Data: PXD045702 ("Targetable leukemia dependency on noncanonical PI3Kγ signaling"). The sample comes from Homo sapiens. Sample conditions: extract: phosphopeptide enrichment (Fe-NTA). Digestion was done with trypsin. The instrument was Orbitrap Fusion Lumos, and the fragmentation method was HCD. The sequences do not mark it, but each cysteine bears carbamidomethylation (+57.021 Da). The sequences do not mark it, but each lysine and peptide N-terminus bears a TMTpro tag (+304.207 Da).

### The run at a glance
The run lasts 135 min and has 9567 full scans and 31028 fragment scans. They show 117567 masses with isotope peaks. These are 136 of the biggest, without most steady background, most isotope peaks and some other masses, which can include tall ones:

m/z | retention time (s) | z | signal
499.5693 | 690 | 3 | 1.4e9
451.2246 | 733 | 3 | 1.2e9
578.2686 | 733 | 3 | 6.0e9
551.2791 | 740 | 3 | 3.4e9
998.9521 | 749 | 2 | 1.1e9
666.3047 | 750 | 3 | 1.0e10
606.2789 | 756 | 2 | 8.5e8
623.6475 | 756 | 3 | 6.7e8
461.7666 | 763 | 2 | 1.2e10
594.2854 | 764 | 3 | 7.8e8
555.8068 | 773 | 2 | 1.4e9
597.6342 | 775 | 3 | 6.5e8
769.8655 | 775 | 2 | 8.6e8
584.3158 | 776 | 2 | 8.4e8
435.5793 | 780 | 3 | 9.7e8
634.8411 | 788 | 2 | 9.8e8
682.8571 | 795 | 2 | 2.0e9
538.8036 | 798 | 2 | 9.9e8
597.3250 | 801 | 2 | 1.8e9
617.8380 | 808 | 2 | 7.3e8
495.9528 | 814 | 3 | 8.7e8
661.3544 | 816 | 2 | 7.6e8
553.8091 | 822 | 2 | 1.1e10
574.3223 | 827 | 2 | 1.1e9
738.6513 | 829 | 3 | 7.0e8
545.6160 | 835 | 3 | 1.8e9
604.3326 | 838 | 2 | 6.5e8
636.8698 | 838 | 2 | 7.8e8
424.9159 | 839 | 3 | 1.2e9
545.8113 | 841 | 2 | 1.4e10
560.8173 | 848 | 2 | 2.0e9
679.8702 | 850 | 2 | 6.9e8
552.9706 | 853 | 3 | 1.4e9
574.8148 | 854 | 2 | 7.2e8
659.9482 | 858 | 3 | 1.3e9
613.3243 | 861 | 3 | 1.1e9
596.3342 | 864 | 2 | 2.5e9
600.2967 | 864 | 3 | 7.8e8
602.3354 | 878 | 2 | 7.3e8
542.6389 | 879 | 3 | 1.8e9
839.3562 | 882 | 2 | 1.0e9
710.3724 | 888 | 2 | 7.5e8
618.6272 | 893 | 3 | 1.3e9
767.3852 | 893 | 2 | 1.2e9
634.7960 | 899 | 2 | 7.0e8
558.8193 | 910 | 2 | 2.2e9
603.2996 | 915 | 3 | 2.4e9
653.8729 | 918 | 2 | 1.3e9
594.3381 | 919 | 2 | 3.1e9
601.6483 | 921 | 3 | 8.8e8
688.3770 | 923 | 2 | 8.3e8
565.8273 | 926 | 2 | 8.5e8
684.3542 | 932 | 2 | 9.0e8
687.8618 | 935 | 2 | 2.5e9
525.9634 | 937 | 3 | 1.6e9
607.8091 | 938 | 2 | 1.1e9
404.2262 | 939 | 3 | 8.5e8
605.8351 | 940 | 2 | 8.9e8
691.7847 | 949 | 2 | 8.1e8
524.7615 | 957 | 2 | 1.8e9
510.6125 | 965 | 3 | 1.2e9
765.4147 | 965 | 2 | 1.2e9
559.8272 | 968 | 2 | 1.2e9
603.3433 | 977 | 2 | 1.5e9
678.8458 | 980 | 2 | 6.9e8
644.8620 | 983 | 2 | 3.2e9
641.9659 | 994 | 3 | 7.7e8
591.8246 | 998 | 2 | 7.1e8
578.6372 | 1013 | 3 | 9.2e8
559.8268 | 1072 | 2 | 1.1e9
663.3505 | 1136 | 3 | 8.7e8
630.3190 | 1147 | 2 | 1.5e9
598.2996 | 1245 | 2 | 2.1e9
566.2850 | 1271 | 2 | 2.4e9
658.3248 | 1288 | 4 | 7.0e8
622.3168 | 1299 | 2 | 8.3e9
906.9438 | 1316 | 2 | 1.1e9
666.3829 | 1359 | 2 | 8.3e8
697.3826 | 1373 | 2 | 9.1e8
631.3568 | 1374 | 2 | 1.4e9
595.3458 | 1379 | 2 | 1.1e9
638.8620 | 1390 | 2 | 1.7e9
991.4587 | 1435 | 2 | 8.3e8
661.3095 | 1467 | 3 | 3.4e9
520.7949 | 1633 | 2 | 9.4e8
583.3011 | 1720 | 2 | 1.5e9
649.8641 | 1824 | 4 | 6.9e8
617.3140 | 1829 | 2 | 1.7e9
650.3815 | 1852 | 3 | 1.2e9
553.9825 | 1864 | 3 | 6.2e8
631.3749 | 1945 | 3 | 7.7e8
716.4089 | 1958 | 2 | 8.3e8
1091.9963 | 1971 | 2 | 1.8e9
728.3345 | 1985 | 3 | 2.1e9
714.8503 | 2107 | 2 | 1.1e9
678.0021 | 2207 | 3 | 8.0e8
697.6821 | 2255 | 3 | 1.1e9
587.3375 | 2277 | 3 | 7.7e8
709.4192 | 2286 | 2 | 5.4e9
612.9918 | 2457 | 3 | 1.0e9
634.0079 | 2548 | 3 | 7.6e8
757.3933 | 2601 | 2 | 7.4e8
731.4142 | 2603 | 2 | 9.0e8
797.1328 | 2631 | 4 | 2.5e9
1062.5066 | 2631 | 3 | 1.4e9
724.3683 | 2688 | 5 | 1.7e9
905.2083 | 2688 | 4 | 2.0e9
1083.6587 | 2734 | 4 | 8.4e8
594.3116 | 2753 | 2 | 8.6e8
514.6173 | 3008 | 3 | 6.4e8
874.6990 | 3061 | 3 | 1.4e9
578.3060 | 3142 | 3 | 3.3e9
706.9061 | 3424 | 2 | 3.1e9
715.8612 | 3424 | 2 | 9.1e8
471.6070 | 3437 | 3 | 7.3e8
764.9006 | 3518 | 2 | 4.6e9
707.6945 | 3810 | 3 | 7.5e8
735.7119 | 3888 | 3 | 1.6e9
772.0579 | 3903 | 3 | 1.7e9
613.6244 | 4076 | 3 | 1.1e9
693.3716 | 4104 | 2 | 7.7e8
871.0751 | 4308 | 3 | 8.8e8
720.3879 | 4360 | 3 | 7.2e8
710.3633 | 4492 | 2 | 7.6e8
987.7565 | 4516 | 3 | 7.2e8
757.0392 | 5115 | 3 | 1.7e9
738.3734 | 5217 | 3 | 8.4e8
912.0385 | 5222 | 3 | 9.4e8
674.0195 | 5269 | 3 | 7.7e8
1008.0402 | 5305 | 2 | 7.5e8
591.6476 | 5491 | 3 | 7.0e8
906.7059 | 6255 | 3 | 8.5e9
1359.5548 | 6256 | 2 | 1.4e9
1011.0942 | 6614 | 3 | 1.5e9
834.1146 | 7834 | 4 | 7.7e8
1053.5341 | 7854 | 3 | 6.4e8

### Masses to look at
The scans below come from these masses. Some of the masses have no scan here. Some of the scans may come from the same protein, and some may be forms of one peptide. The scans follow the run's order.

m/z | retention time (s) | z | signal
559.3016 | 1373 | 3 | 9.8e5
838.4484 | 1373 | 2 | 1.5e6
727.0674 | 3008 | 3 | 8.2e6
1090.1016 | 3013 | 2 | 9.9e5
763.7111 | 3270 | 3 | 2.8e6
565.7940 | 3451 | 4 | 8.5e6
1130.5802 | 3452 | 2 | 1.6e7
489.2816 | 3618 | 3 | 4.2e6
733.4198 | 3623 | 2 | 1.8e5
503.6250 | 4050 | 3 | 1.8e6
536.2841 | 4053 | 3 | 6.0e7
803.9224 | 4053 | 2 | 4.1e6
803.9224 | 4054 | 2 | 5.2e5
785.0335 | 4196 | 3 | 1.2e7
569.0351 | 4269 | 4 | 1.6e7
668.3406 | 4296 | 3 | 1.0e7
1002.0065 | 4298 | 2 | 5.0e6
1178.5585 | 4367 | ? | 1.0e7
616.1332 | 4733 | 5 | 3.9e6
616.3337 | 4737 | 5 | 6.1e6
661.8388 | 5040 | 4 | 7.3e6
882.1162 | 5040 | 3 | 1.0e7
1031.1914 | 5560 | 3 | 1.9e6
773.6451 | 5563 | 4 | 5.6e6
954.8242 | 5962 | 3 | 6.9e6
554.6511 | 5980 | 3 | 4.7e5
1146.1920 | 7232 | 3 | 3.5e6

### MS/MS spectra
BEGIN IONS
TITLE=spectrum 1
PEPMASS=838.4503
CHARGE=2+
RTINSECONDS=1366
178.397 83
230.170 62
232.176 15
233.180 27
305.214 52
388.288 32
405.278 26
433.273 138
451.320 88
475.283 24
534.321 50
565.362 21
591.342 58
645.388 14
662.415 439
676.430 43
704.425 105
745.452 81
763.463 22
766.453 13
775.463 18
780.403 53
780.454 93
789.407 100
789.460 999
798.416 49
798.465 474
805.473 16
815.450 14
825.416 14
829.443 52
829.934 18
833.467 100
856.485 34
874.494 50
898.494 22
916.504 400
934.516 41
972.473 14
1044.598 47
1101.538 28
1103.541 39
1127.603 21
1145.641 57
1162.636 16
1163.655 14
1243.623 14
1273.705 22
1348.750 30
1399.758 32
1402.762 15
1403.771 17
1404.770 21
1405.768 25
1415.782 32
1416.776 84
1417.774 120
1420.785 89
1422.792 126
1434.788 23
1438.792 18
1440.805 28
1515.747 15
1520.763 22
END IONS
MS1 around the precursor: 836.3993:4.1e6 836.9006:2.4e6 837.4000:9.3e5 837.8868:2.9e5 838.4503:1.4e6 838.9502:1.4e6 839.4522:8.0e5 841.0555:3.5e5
What each peak is: 451.32 [y1 +K] | 565.36 [y2 +N] | 662.42 [y3 +P] | 972.47 [y5 +ET(ph)] | 1243.62 [y8 +TGI] | 433.27 [b1 +Q] | 534.32 [b2 +T] | 591.34 [b3 +G] | 704.43 [b4 +I] | 833.47 [b5 +E] | 645.39 [y3-NH3] | 745.45 [y4-H3PO4] | 825.42 [y4-H2O] | 874.49 [y5-H3PO4] | 1044.60 [y7-H3PO4] | 1145.64 [y8-H3PO4] | 815.45 [b5-H2O] | 916.50 [b6-H3PO4] | 1127.60 [b8-H3PO4] | 405.28 [a1] | 676.43 [a4] | 805.47 [a5] | 789.46 [precursor-H3PO4++] | 829.44 [precursor-H2O++] | 829.93 [precursor-NH3++] | 305.21 [whole tag]
Leading candidate: QTGIET(ph)PNK (secure)

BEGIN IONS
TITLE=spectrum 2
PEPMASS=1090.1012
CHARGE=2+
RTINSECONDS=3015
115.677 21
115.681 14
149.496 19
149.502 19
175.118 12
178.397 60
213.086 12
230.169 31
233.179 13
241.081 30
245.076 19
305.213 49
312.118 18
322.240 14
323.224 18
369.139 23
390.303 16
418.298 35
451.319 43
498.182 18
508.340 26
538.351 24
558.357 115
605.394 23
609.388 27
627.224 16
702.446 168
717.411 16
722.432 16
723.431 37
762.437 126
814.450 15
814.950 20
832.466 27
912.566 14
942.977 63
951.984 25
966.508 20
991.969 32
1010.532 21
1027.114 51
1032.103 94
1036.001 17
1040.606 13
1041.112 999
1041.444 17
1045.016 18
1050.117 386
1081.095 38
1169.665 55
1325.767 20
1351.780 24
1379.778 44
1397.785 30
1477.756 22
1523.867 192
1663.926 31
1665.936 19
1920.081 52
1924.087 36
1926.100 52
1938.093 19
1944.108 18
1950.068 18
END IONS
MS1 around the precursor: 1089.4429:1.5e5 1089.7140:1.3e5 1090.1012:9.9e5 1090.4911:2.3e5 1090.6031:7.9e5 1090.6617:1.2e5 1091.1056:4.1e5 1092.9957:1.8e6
What each peak is: 451.32 [y1 +K] | 508.34 [y2 +G] | 605.39 [y3 +P] | 702.45 [y4 +P] | 1169.67 [y8] | 1325.77 [y9 +R] | 1523.87 [y11 +PT] | 762.44 [y11++] | 418.30 [b1 +I] | 1010.53 [b6] | 1477.76 [b10] | 1663.93 [y13-H3PO4] | 832.47 [y13-H3PO4++] | 558.36 [b3-H3PO4] | 1379.78 [b10-H3PO4] | 390.30 [a1] | 1041.11 [precursor-H3PO4++] | 1081.10 [precursor-H2O++] | 305.21 [whole tag]
Leading candidate: IGT(ph)PTRPCPLPPGK (secure)

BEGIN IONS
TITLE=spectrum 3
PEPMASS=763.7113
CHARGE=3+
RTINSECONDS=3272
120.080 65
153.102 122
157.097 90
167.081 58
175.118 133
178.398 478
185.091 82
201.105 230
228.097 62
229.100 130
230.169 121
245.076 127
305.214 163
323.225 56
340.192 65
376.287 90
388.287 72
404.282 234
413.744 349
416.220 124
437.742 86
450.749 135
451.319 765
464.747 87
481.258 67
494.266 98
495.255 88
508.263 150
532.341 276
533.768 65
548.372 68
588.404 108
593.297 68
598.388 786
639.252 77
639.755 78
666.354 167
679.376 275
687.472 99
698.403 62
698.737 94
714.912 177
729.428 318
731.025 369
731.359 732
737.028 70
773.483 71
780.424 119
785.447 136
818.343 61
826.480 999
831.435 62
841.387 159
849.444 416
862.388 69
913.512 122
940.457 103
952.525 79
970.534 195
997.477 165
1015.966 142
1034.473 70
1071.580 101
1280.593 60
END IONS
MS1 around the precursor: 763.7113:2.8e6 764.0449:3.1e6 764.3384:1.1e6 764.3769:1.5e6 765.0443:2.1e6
What each peak is: 451.32 [y1 +K] | 598.39 [y2 +F] | 729.43 [y3 +M] | 826.48 [y4 +P] | 413.74 [y4++] | 913.51 [y5 +S] | 970.53 [y6 +G] | 1071.58 [y7 +T] | 404.28 [b1 +V] | 532.34 [b2 +Q] | 679.38 [b3 +M(ox)] | 780.42 [b4 +T] | 952.53 [y6-H2O] | 849.44 [b5-H3PO4] | 376.29 [a1] | 157.10 [PS-CO internal] | 167.08 [PS-H2O internal] | 185.09 [PS internal] | 201.11 [PM-CO internal] | 229.10 [PM internal] | 120.08 [imm F] | 305.21 [whole tag]
Leading candidate: VQM(ox)TS(ph)PSSTGSPMFK (probable)

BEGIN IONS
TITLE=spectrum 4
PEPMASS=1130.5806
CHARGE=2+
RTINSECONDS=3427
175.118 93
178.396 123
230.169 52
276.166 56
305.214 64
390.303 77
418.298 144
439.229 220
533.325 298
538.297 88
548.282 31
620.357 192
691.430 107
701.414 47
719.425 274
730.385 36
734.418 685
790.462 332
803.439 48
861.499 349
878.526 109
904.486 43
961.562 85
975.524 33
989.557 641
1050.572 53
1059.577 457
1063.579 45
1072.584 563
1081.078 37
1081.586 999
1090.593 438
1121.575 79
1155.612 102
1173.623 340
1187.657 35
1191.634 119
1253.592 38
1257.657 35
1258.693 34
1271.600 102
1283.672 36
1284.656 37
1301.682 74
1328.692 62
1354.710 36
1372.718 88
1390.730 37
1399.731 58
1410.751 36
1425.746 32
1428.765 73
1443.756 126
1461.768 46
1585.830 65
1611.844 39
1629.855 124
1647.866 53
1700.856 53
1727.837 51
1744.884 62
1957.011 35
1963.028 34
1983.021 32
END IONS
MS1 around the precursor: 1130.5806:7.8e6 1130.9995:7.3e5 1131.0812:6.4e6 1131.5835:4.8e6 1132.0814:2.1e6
What each peak is: 175.12 [y1 +R] | 276.17 [y2 +T] | 439.23 [y3 +Y] | 538.30 [y4 +V] | 734.42 [y6 +PV] | 1271.60 [y11] | 1727.84 [y16] | 418.30 [b1 +I] | 533.33 [b2 +D] | 620.36 [b3 +S] | 719.43 [b4 +V] | 790.46 [b5 +A] | 861.50 [b6 +A] | 989.56 [b7 +Q] | 1187.66 [b9 +PT] | 1258.69 [b10 +A] | 803.44 [y7-H3PO4] | 904.49 [y8-H3PO4] | 975.52 [y9-H3PO4] | 1173.62 [y11-H3PO4] | 1253.59 [y11-H2O] | 1301.68 [y12-H3PO4] | 1372.72 [y13-H3PO4] | 1443.76 [y14-H3PO4] | 1629.86 [y16-H3PO4] | 1744.88 [y17-H3PO4] | 701.41 [b4-H2O] | 1428.77 [b12-H3PO4] | 390.30 [a1] | 691.43 [a4] | 961.56 [a7] | 1081.59 [precursor-H3PO4++] | 1121.58 [precursor-H2O++] | 305.21 [whole tag]
Leading candidate: IDSVAAQPTATS(ph)PVVYTR (secure)

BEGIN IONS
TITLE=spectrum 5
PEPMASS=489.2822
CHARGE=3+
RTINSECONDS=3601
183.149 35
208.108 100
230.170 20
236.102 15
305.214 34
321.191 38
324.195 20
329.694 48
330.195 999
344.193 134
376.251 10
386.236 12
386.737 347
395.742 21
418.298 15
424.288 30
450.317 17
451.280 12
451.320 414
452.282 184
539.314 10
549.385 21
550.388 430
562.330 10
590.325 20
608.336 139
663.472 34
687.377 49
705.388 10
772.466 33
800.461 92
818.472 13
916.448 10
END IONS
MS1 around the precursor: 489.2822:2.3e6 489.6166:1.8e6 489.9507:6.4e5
What each peak is: 451.32 [y1 +K] | 550.39 [y2 +V] | 663.47 [y3 +I] | 452.28 [b1 +F] | 539.31 [b2 +S] | 916.45 [b5 +S(ph)PI] | 608.34 [b3-H3PO4] | 705.39 [b4-H3PO4] | 818.47 [b5-H3PO4] | 424.29 [a1] | 305.21 [whole tag]
Leading candidate: FSS(ph)PIVK (secure)

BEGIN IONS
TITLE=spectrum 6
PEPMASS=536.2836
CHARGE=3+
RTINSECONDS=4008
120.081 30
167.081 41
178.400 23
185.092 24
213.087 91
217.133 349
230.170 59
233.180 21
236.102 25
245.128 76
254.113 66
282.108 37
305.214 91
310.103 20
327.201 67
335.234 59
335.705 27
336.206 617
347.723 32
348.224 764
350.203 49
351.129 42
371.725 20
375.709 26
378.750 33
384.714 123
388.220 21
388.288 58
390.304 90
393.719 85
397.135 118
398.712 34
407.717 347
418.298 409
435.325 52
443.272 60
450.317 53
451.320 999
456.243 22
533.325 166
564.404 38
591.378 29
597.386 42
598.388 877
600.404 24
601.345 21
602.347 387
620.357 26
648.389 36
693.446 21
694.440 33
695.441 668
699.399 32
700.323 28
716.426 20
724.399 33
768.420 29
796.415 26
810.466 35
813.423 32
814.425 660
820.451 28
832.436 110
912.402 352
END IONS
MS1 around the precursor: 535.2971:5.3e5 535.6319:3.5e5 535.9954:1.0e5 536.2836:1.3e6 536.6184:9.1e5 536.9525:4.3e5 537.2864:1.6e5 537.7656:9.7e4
What each peak is: 451.32 [y1 +K] | 598.39 [y2 +F] | 695.44 [y3 +P] | 348.22 [y3++] | 810.47 [y4 +D] | 418.30 [b1 +L] | 533.33 [b2 +D] | 700.32 [b3 +S(ph)] | 912.40 [b5 +PD] | 602.35 [b3-H3PO4] | 699.40 [b4-H3PO4] | 814.43 [b5-H3PO4] | 390.30 [a1] | 185.09 [PD-CO internal] | 213.09 [PD internal] | 217.13 [PF-CO internal] | 245.13 [PF internal] | 120.08 [imm F] | 305.21 [whole tag]
Leading candidate: LDS(ph)PDPFK (secure)

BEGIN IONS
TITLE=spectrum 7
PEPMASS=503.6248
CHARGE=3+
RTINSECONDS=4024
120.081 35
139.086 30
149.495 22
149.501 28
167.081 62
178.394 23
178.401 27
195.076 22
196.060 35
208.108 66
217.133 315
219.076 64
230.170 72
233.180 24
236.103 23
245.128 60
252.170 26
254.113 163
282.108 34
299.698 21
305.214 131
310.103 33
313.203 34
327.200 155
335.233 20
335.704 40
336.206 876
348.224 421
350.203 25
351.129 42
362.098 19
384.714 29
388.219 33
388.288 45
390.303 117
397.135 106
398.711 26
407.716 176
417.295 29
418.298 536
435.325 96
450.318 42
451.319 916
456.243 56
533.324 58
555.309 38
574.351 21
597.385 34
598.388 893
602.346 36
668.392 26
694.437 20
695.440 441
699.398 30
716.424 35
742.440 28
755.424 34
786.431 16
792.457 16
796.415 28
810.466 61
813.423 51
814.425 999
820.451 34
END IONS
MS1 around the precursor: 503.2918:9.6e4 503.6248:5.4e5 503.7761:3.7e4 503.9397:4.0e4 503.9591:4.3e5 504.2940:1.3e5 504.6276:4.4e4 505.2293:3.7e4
Against scan 6, this peptide measures about 97.98 Da lighter. Shared peaks include that scan's b1, b2, y1, y2, y3, y3++ and y4. Shifted by that mass: that scan's b3 to 602.35, b5 to 814.43.
What each peak is: 451.32 [y1 +K] | 598.39 [y2 +F] | 299.70 [y2++] | 695.44 [y3 +P] | 348.22 [y3++] | 810.47 [y4 +D] | 418.30 [b1 +L] | 533.32 [b2 +D] | 602.35 [b3 +S(-h2o)] | 699.40 [b4 +P] | 814.43 [b5 +D] | 792.46 [y4-H2O] | 796.42 [b5-H2O] | 390.30 [a1] | 574.35 [a3] | 786.43 [a5] | 139.09 [S(-h2o)P-CO internal] | 167.08 [S(-h2o)P internal] | 217.13 [PF-CO internal] | 245.13 [PF internal] | 282.11 [DS(-h2o)P internal] | 397.14 [DS(-h2o)PD internal] | 120.08 [imm F] | 305.21 [whole tag]
Leading candidate: LDS(-h2o)PDPFK (probable)

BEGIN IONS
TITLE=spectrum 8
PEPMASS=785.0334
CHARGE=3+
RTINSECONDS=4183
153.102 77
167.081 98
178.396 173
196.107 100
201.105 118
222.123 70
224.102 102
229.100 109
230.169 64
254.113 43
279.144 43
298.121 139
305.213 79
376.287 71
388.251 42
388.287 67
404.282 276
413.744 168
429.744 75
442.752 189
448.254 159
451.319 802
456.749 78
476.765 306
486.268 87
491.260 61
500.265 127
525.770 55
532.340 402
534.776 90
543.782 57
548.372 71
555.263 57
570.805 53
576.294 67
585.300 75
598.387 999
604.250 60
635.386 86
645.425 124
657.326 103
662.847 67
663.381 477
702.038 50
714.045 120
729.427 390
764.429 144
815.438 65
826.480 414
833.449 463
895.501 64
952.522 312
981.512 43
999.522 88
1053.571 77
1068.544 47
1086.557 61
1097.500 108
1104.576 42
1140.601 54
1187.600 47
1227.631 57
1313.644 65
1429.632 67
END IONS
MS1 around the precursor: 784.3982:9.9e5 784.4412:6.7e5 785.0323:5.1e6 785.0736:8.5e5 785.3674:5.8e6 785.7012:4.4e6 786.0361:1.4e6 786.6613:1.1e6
Against scan 3, this peptide measures about 63.97 Da heavier. The peaks in common include scan 3's b1, b2, y1, y2, y3, y4 and y4++.
What each peak is: 451.32 [y1 +K] | 598.39 [y2 +F] | 729.43 [y3 +M] | 826.48 [y4 +P] | 413.74 [y4++] | 404.28 [b1 +V] | 532.34 [b2 +Q] | 663.38 [b3 +M] | 764.43 [b4 +T] | 895.50 [y5-H3PO4] | 448.25 [y5-H3PO4++] | 952.52 [y6-H3PO4] | 476.77 [y6-H3PO4++] | 1053.57 [y7-H3PO4] | 1140.60 [y8-H3PO4] | 570.81 [y8-H3PO4++] | 1227.63 [y9-H3PO4] | 662.85 [y10-H3PO4++] | 833.45 [b5-H3PO4] | 1097.50 [b7-H2O] | 1104.58 [b8-H3PO4] | 1429.63 [b11-H3PO4] | 376.29 [a1] | 635.39 [a3] | 201.11 [PM-CO internal] | 229.10 [PM internal] | 305.21 [whole tag]
Leading candidate: VQMTS(ph)PSSTGS(ph)PMFK (secure)

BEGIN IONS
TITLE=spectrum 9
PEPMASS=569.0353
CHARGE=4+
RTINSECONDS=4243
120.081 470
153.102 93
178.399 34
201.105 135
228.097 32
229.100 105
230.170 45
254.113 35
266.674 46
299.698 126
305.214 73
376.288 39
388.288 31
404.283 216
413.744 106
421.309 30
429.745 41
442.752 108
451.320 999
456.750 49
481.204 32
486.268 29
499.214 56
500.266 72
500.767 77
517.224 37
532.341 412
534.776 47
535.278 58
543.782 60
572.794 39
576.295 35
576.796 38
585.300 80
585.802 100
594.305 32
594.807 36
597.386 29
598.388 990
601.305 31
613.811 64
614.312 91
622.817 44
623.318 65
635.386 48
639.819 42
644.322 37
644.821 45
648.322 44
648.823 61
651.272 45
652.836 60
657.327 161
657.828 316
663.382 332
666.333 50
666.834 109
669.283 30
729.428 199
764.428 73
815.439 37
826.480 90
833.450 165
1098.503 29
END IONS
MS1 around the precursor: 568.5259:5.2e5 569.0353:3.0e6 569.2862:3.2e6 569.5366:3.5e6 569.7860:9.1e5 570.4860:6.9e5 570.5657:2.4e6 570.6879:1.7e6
Compared with scan 8, this peptide measures about 79.97 Da lighter. Recurring here: that scan's b2, b3, b4, y1, y2, y3, y4 and y4++.
What each peak is: 451.32 [y1 +K] | 598.39 [y2 +F] | 299.70 [y2++] | 729.43 [y3 +M] | 826.48 [y4 +P] | 413.74 [y4++] | 404.28 [b1 +V] | 532.34 [b2 +Q] | 663.38 [b3 +M] | 764.43 [b4 +T] | 833.45 [b5-H3PO4] | 376.29 [a1] | 635.39 [a3] | 201.11 [PM-CO internal] | 229.10 [PM internal] | 517.22 [PSSTGS internal] | 120.08 [imm F] | 305.21 [whole tag]
Leading candidate: VQMTS(ph)PSSTGSPMFK (uncertain); VQMTSPSSTGS(ph)PMFK (outside chance); VQMTSPSS(ph)TGSPMFK (outside chance); VQMTSPS(ph)STGSPMFK (outside chance)
The fragments leave the site open.

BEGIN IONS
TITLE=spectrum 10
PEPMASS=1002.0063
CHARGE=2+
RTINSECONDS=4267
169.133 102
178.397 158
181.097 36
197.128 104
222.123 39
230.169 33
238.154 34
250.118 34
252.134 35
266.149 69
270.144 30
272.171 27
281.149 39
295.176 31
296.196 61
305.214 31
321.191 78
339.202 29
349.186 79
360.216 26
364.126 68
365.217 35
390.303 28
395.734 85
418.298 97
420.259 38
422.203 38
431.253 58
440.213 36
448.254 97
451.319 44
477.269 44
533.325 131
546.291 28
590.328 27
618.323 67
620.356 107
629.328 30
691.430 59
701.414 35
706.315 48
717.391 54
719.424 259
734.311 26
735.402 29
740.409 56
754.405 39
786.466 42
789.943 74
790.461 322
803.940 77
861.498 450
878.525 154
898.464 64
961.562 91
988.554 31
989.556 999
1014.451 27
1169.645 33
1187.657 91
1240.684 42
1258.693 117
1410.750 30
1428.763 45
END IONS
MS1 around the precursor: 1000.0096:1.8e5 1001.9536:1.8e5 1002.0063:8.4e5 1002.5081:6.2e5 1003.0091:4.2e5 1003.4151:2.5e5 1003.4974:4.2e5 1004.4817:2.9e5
Compared with scan 4, this peptide measures about 257.15 Da lighter. Recurring here: that scan's b2, b3, b4, b5, b6, b7, b9 and b10. Shifted by that mass: that scan's y4 to 281.15 (y2 here), y6 to 477.27 (y4 here), y11 to 1014.45 (y9 here).
What each peak is: 281.15 [y2 +VY] | 477.27 [y4 +PV] | 1014.45 [y9] | 418.30 [b1 +I] | 533.33 [b2 +D] | 620.36 [b3 +S] | 719.42 [b4 +V] | 790.46 [b5 +A] | 861.50 [b6 +A] | 989.56 [b7 +Q] | 1187.66 [b9 +PT] | 1258.69 [b10 +A] | 546.29 [y5-H3PO4] | 701.41 [b4-H2O] | 1169.65 [b9-H2O] | 1240.68 [b10-H2O] | 1428.76 [b12-H3PO4] | 390.30 [a1] | 691.43 [a4] | 961.56 [a7] | 169.13 [PV-CO internal] | 197.13 [PV internal] | 252.13 [PTA-H2O internal] | 270.14 [PTA internal] | 296.20 [PVV internal] | 364.13 [S(ph)PV internal] | 305.21 [whole tag]
Leading candidate: IDSVAAQPTATS(ph)PVVY (probable)

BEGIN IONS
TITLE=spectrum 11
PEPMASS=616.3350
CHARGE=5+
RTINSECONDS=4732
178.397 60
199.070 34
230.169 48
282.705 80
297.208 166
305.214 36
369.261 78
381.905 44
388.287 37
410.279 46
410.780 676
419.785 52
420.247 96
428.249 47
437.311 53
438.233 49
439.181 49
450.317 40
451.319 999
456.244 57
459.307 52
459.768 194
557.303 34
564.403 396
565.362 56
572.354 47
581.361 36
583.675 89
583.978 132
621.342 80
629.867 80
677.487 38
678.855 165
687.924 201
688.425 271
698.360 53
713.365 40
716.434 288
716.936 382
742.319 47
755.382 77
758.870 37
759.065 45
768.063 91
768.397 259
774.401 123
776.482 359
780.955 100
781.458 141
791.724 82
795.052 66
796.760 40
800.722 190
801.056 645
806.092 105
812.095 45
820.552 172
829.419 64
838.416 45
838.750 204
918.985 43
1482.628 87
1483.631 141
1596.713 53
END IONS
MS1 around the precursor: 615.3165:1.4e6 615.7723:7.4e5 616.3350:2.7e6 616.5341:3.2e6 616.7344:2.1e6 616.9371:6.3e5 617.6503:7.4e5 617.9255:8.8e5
What each peak is: 451.32 [y1 +K] | 564.40 [y2 +L] | 282.71 [y2++] | 677.49 [y3 +I] | 687.92 [y9++] | 716.43 [y10++ +G] | 780.96 [y11++ +E] | 369.26 [b1++ +K] | 459.77 [b2++ +T(ph)] | 621.34 [b5++ +PPE] | 678.86 [b6++ +D] | 758.87 [b7++ +C] | 800.72 [b15+++] | 838.42 [b16+++ +I] | 820.55 [b2-H3PO4] | 410.78 [b2-H3PO4++] | 459.31 [b3-H3PO4++] | 572.35 [b5-H3PO4++] | 629.87 [b6-H3PO4++] | 774.40 [b8-H3PO4++] | 439.18 [PPED internal] | 698.36 [PFRPAE internal] | 305.21 [whole tag] | 688.43 [y9++ iso1] | 716.94 [y10++ iso1] | 781.46 [y11++ iso1] | 801.06 [b15+++ iso1] | 838.75 [b16+++ iso1]
Leading candidate: KT(ph)PPEDCEGPFRPAEILK selected as M+1 (secure)

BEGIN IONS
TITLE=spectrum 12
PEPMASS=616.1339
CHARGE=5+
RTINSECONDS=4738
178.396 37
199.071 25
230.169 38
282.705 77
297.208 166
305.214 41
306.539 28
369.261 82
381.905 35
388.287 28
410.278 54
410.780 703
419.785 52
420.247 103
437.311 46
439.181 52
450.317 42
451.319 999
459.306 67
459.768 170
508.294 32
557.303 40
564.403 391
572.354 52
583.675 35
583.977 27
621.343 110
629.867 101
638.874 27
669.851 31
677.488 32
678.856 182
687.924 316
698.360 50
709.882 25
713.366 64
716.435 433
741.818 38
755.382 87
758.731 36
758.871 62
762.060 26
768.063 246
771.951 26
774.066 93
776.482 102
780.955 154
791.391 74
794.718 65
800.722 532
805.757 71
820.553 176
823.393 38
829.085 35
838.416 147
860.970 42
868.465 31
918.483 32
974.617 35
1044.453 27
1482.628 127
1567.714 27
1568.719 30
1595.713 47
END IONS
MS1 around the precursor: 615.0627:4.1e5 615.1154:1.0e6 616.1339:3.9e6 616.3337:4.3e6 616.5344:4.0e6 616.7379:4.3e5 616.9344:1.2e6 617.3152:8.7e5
What each peak is: 451.32 [y1 +K] | 564.40 [y2 +L] | 282.71 [y2++] | 677.49 [y3 +I] | 974.62 [y6 +PAE] | 687.92 [y9++ +PFR] | 716.44 [y10++ +G] | 780.96 [y11++ +E] | 860.97 [y12++ +C] | 918.48 [y13++ +D] | 369.26 [b1++ +K] | 459.77 [b2++ +T(ph)] | 508.29 [b3++ +P] | 621.34 [b5++ +PE] | 678.86 [b6++ +D] | 758.87 [b7++ +C] | 823.39 [b8++ +E] | 800.72 [b15+++] | 838.42 [b16+++ +I] | 771.95 [y11-H2O++] | 820.55 [b2-H3PO4] | 410.78 [b2-H3PO4++] | 459.31 [b3-H3PO4++] | 572.35 [b5-H3PO4++] | 629.87 [b6-H3PO4++] | 669.85 [b6-H2O++] | 709.88 [b7-H3PO4++] | 439.18 [PPED internal] | 698.36 [PFRPAE internal] | 305.21 [whole tag]
Leading candidate: KT(ph)PPEDCEGPFRPAEILK (secure)

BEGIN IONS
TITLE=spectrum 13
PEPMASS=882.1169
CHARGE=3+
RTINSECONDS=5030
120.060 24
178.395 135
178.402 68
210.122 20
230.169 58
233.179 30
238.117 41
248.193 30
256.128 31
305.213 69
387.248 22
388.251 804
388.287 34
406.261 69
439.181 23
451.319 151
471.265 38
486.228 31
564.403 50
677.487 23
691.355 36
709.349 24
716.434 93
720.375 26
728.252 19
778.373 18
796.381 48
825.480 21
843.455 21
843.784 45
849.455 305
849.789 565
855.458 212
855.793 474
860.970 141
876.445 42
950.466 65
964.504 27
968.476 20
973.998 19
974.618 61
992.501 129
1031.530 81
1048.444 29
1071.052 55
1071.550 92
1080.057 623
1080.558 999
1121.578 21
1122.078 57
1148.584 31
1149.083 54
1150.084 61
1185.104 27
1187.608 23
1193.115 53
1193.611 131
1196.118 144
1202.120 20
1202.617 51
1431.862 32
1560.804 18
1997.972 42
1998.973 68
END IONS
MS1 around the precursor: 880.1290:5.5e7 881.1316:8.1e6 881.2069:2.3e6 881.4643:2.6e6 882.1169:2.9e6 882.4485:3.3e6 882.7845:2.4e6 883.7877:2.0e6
Compared with scan 12, the neutral mass is about 432.30 Da lighter. Recurring here: that scan's y1, y2, y3, y6, y10++ and y12++.
What each peak is: 451.32 [y1 +K] | 564.40 [y2 +L] | 677.49 [y3 +I] | 974.62 [y6 +PAE] | 1431.86 [y10] | 716.43 [y10++] | 860.97 [y12++ +CE] | 1031.53 [y15++ +PED] | 1080.06 [y16++ +P] | 720.38 [y16+++] | 486.23 [b1 +T(ph)] | 974.00 [y14-H2O++] | 1071.05 [y16-H2O++] | 1071.55 [y16-NH3++] | 849.46 [precursor-H3PO4+++] | 876.45 [precursor-NH3+++] | 439.18 [PPED internal] | 728.25 [PPEDCE internal] | 305.21 [whole tag] | 849.79 [precursor-H3PO4+++ iso1] | 1080.56 [y16++ iso1]
Leading candidate: T(ph)PPEDCEGPFRPAEILK (secure)

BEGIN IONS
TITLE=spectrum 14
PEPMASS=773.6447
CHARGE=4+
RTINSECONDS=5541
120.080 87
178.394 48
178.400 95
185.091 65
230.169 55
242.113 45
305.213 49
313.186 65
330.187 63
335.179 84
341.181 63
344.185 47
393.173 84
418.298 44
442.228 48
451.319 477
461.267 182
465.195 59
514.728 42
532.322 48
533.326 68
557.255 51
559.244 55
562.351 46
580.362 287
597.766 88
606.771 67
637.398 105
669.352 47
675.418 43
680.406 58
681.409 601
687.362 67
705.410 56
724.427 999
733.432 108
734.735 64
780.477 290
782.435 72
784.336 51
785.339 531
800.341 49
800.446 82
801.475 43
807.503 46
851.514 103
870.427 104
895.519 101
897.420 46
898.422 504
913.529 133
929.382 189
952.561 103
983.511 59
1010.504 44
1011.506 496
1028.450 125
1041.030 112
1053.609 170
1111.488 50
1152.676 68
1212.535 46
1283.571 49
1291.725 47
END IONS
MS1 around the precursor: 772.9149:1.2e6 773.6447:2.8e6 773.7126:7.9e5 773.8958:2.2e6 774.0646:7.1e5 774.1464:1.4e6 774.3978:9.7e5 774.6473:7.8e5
What each peak is: 451.32 [y1 +K] | 580.36 [y2 +E] | 681.41 [y3 +T] | 780.48 [y4 +V] | 851.51 [y5 +A] | 952.56 [y6 +T] | 1053.61 [y7 +T] | 1152.68 [y8 +V] | 1041.03 [y17++] | 559.24 [b2 +SS(ph)] | 785.34 [b4 +PE] | 898.42 [b5 +L] | 1011.51 [b6 +L] | 562.35 [y2-H2O] | 461.27 [b2-H3PO4] | 687.36 [b4-H3PO4] | 800.45 [b5-H3PO4] | 913.53 [b6-H3PO4] | 870.43 [a5] | 983.51 [a6] | 185.09 [PS internal] | 242.11 [PSG internal] | 341.18 [PSGV internal] | 442.23 [PSGVT internal] | 557.26 [PSGVTD internal] | 305.21 [whole tag]
Leading candidate: SS(ph)PELLPSGVTDENEVTTAVTEK (probable); S(ph)SPELLPSGVTDENEVTTAVTEK (outside chance)
The fragments leave the site open.

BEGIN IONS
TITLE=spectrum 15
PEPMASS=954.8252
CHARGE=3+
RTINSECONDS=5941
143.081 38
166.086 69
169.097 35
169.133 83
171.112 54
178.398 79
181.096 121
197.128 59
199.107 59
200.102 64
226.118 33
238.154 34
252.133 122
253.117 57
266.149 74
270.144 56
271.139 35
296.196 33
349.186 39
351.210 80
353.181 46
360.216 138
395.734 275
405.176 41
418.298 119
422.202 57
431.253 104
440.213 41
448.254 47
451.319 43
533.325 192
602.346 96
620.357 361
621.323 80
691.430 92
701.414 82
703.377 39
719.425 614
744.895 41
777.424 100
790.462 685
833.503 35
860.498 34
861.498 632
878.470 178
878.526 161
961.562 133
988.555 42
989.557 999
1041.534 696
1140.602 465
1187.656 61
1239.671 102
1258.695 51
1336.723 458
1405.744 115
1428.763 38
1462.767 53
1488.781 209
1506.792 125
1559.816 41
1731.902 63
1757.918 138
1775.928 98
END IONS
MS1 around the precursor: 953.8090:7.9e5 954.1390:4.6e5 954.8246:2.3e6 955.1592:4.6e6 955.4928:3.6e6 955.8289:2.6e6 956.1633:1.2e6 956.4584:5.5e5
Relative to scan 4, this peptide measures about 602.31 Da heavier. Recurring here: that scan's b2, b3, b4, b5, b6, b7, b9 and b10. Moved by the same mass: scan 4's y1 to 777.42 (y7 here), y2 to 878.47 (y8 here), y3 to 1041.53 (y9 here), y4 to 1140.60 (y10 here), y6 to 1336.72 (y12 here).
What each peak is: 166.09 [y1 +F] | 253.12 [y2 +S] | 621.32 [y6] | 777.42 [y7 +R] | 878.47 [y8 +T] | 1041.53 [y9 +Y] | 1140.60 [y10 +V] | 1239.67 [y11 +V] | 1336.72 [y12 +P] | 418.30 [b1 +I] | 533.33 [b2 +D] | 620.36 [b3 +S] | 719.43 [b4 +V] | 790.46 [b5 +A] | 861.50 [b6 +A] | 989.56 [b7 +Q] | 1187.66 [b9 +PT] | 1258.70 [b10 +A] | 1405.74 [y13-H3PO4] | 703.38 [y13-H3PO4++] | 1506.79 [y14-H3PO4] | 1775.93 [y17-H3PO4] | 602.35 [b3-H2O] | 701.41 [b4-H2O] | 1428.76 [b12-H3PO4] | 691.43 [a4] | 833.50 [a6] | 961.56 [a7] | 143.08 [AA internal] | 169.10 [PA internal] | 169.13 [PV-CO internal] | 171.11 [VA internal] | 181.10 [PT-H2O internal] | 197.13 [PV internal] | 199.11 [PT internal] | 200.10 [AQ internal] | 226.12 [QP internal] | 252.13 [PTA-H2O internal] | 270.14 [PTA internal] | 271.14 [AAQ internal] | 296.20 [PVV internal]
Leading candidate: IDSVAAQPTATS(ph)PVVYTRPAISSF (secure)

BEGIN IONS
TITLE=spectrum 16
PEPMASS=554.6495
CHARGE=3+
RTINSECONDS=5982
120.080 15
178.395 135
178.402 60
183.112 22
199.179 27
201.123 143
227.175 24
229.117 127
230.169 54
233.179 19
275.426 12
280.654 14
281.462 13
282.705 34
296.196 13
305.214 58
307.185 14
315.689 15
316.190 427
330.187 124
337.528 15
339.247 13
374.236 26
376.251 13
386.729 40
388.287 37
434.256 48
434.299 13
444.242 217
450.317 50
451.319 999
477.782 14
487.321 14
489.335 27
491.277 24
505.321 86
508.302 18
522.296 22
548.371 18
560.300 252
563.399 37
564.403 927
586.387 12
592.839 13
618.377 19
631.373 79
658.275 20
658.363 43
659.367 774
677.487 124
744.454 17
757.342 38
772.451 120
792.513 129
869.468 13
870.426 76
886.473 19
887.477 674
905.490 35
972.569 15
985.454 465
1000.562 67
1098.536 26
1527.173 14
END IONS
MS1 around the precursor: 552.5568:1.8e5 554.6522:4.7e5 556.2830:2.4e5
What each peak is: 451.32 [y1 +K] | 564.40 [y2 +L] | 282.71 [y2++] | 677.49 [y3 +I] | 339.25 [y3++] | 792.51 [y4 +D] | 434.26 [b1 +E] | 491.28 [b2 +G] | 658.28 [b3 +S(ph)] | 757.34 [b4 +V] | 870.43 [b5 +L] | 985.45 [b6 +D] | 1098.54 [b7 +I] | 560.30 [b3-H3PO4] | 659.37 [b4-H3PO4] | 772.45 [b5-H3PO4] | 887.48 [b6-H3PO4] | 1000.56 [b7-H3PO4] | 199.18 [IL-CO internal] | 201.12 [LD-CO internal] | 227.18 [IL internal] | 229.12 [LD internal] | 305.21 [whole tag]
Leading candidate: EGS(ph)VLDILK (secure)

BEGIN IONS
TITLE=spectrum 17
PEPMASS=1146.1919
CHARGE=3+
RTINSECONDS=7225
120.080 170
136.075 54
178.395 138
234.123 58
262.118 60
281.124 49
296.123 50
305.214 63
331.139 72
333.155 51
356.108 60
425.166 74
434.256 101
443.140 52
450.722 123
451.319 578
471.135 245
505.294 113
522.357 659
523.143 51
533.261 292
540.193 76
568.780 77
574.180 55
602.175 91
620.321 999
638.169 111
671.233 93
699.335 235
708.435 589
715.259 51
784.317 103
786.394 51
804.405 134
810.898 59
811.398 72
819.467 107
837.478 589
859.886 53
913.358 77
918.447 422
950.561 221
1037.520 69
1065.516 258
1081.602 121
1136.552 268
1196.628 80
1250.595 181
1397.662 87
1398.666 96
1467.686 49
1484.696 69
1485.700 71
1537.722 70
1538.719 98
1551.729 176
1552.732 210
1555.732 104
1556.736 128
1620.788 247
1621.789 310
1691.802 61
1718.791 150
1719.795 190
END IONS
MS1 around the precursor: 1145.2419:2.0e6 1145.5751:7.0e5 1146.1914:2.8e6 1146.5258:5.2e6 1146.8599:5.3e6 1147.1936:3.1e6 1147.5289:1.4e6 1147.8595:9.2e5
What each peak is: 451.32 [y1 +K] | 522.36 [y2 +A] | 708.44 [y3 +W] | 837.48 [y4 +E] | 950.56 [y5 +I] | 1081.60 [y6 +M] | 1196.63 [y7 +D] | 859.89 [y11++] | 434.26 [b1 +E] | 505.29 [b2 +A] | 620.32 [b3 +D] | 804.41 [b5 +PS] | 918.45 [b6 +N] | 1065.52 [b7 +F] | 1136.55 [b8 +A] | 1250.60 [b9 +N] | 1397.66 [b10 +F] | 1484.70 [b11 +S] | 1555.73 [b12 +A] | 1718.79 [b13 +Y] | 819.47 [y4-H2O] | 1620.79 [y11-H3PO4] | 810.90 [y11-H3PO4++] | 786.39 [b5-H2O] | 1537.72 [b12-H2O] | 1538.72 [b12-NH3] | 1037.52 [a7] | 234.12 [NF-CO internal] | 262.12 [NF internal] | 333.16 [NFA internal] | 523.14 [PS(ph)EE internal] | 638.17 [PS(ph)EED internal] | 120.08 [imm F] | 136.08 [imm Y] | 305.21 [whole tag] | 811.40 [y11-H3PO4++ iso1] | 1398.67 [b10 iso1] | 1485.70 [b11 iso1] | 1556.74 [b12 iso1] | 1621.79 [y11-H3PO4 iso1] | 1719.80 [b13 iso1]
Leading candidate: EADPSNFANFSAYPS(ph)EEDMIEWAK (secure)

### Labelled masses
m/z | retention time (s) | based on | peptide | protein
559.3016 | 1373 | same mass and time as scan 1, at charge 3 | QTGIET(ph)PNK | NUP153
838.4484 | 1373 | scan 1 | QTGIET(ph)PNK | NUP153
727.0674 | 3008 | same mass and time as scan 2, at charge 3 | IGT(ph)PTRPCPLPPGK | EPS15
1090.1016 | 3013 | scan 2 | IGT(ph)PTRPCPLPPGK | EPS15
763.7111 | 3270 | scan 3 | VQM(ox)TS(ph)PSSTGSPMFK | NUP153
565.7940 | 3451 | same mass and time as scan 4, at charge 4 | IDSVAAQPTATS(ph)PVVYTR | NUP153
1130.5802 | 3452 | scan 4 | IDSVAAQPTATS(ph)PVVYTR | NUP153
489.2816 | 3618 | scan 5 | FSS(ph)PIVK | NUP153
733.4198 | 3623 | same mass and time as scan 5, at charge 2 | FSS(ph)PIVK | NUP153
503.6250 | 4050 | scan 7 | LDS(-h2o)PDPFK | EPS15
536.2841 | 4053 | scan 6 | LDS(ph)PDPFK | EPS15
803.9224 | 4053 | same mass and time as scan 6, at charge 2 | LDS(ph)PDPFK | EPS15
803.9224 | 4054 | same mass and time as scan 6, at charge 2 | LDS(ph)PDPFK | EPS15
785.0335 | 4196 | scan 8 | VQMTS(ph)PSSTGS(ph)PMFK | NUP153
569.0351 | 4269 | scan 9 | VQMTS(ph)PSSTGSPMFK (site uncertain) | NUP153
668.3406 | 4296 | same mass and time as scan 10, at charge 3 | IDSVAAQPTATS(ph)PVVY | NUP153
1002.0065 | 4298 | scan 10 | IDSVAAQPTATS(ph)PVVY | NUP153
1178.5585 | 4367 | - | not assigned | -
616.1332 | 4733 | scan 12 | KT(ph)PPEDCEGPFRPAEILK | NUP153
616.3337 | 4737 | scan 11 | KT(ph)PPEDCEGPFRPAEILK selected as M+1 | NUP153
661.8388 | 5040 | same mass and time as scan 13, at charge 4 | T(ph)PPEDCEGPFRPAEILK | NUP153
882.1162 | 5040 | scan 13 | T(ph)PPEDCEGPFRPAEILK | NUP153
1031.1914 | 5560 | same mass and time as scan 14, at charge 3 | SS(ph)PELLPSGVTDENEVTTAVTEK (site uncertain) | EPS15
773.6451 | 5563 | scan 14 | SS(ph)PELLPSGVTDENEVTTAVTEK (site uncertain) | EPS15
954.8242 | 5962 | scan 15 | IDSVAAQPTATS(ph)PVVYTRPAISSF | NUP153
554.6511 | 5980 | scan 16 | EGS(ph)VLDILK | NUP153
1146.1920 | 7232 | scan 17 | EADPSNFANFSAYPS(ph)EEDMIEWAK | EPS15

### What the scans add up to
- Scans 1, 3, 4, 5, 8, 9, 10, 11, 12, 13, 15 and 16: 9 peptides of Nuclear pore complex protein Nup153 (NUP153, P49790). These scans cover residues 512-533, 587-613, 622-645 and 694-702 of its 1475 residues.
- Scans 2, 6, 7, 14 and 17: 4 peptides of Epidermal growth factor receptor substrate 15 (EPS15, P42566). These scans cover residues 562-584, 775-788, 794-801 and 837-860 of its 896 residues.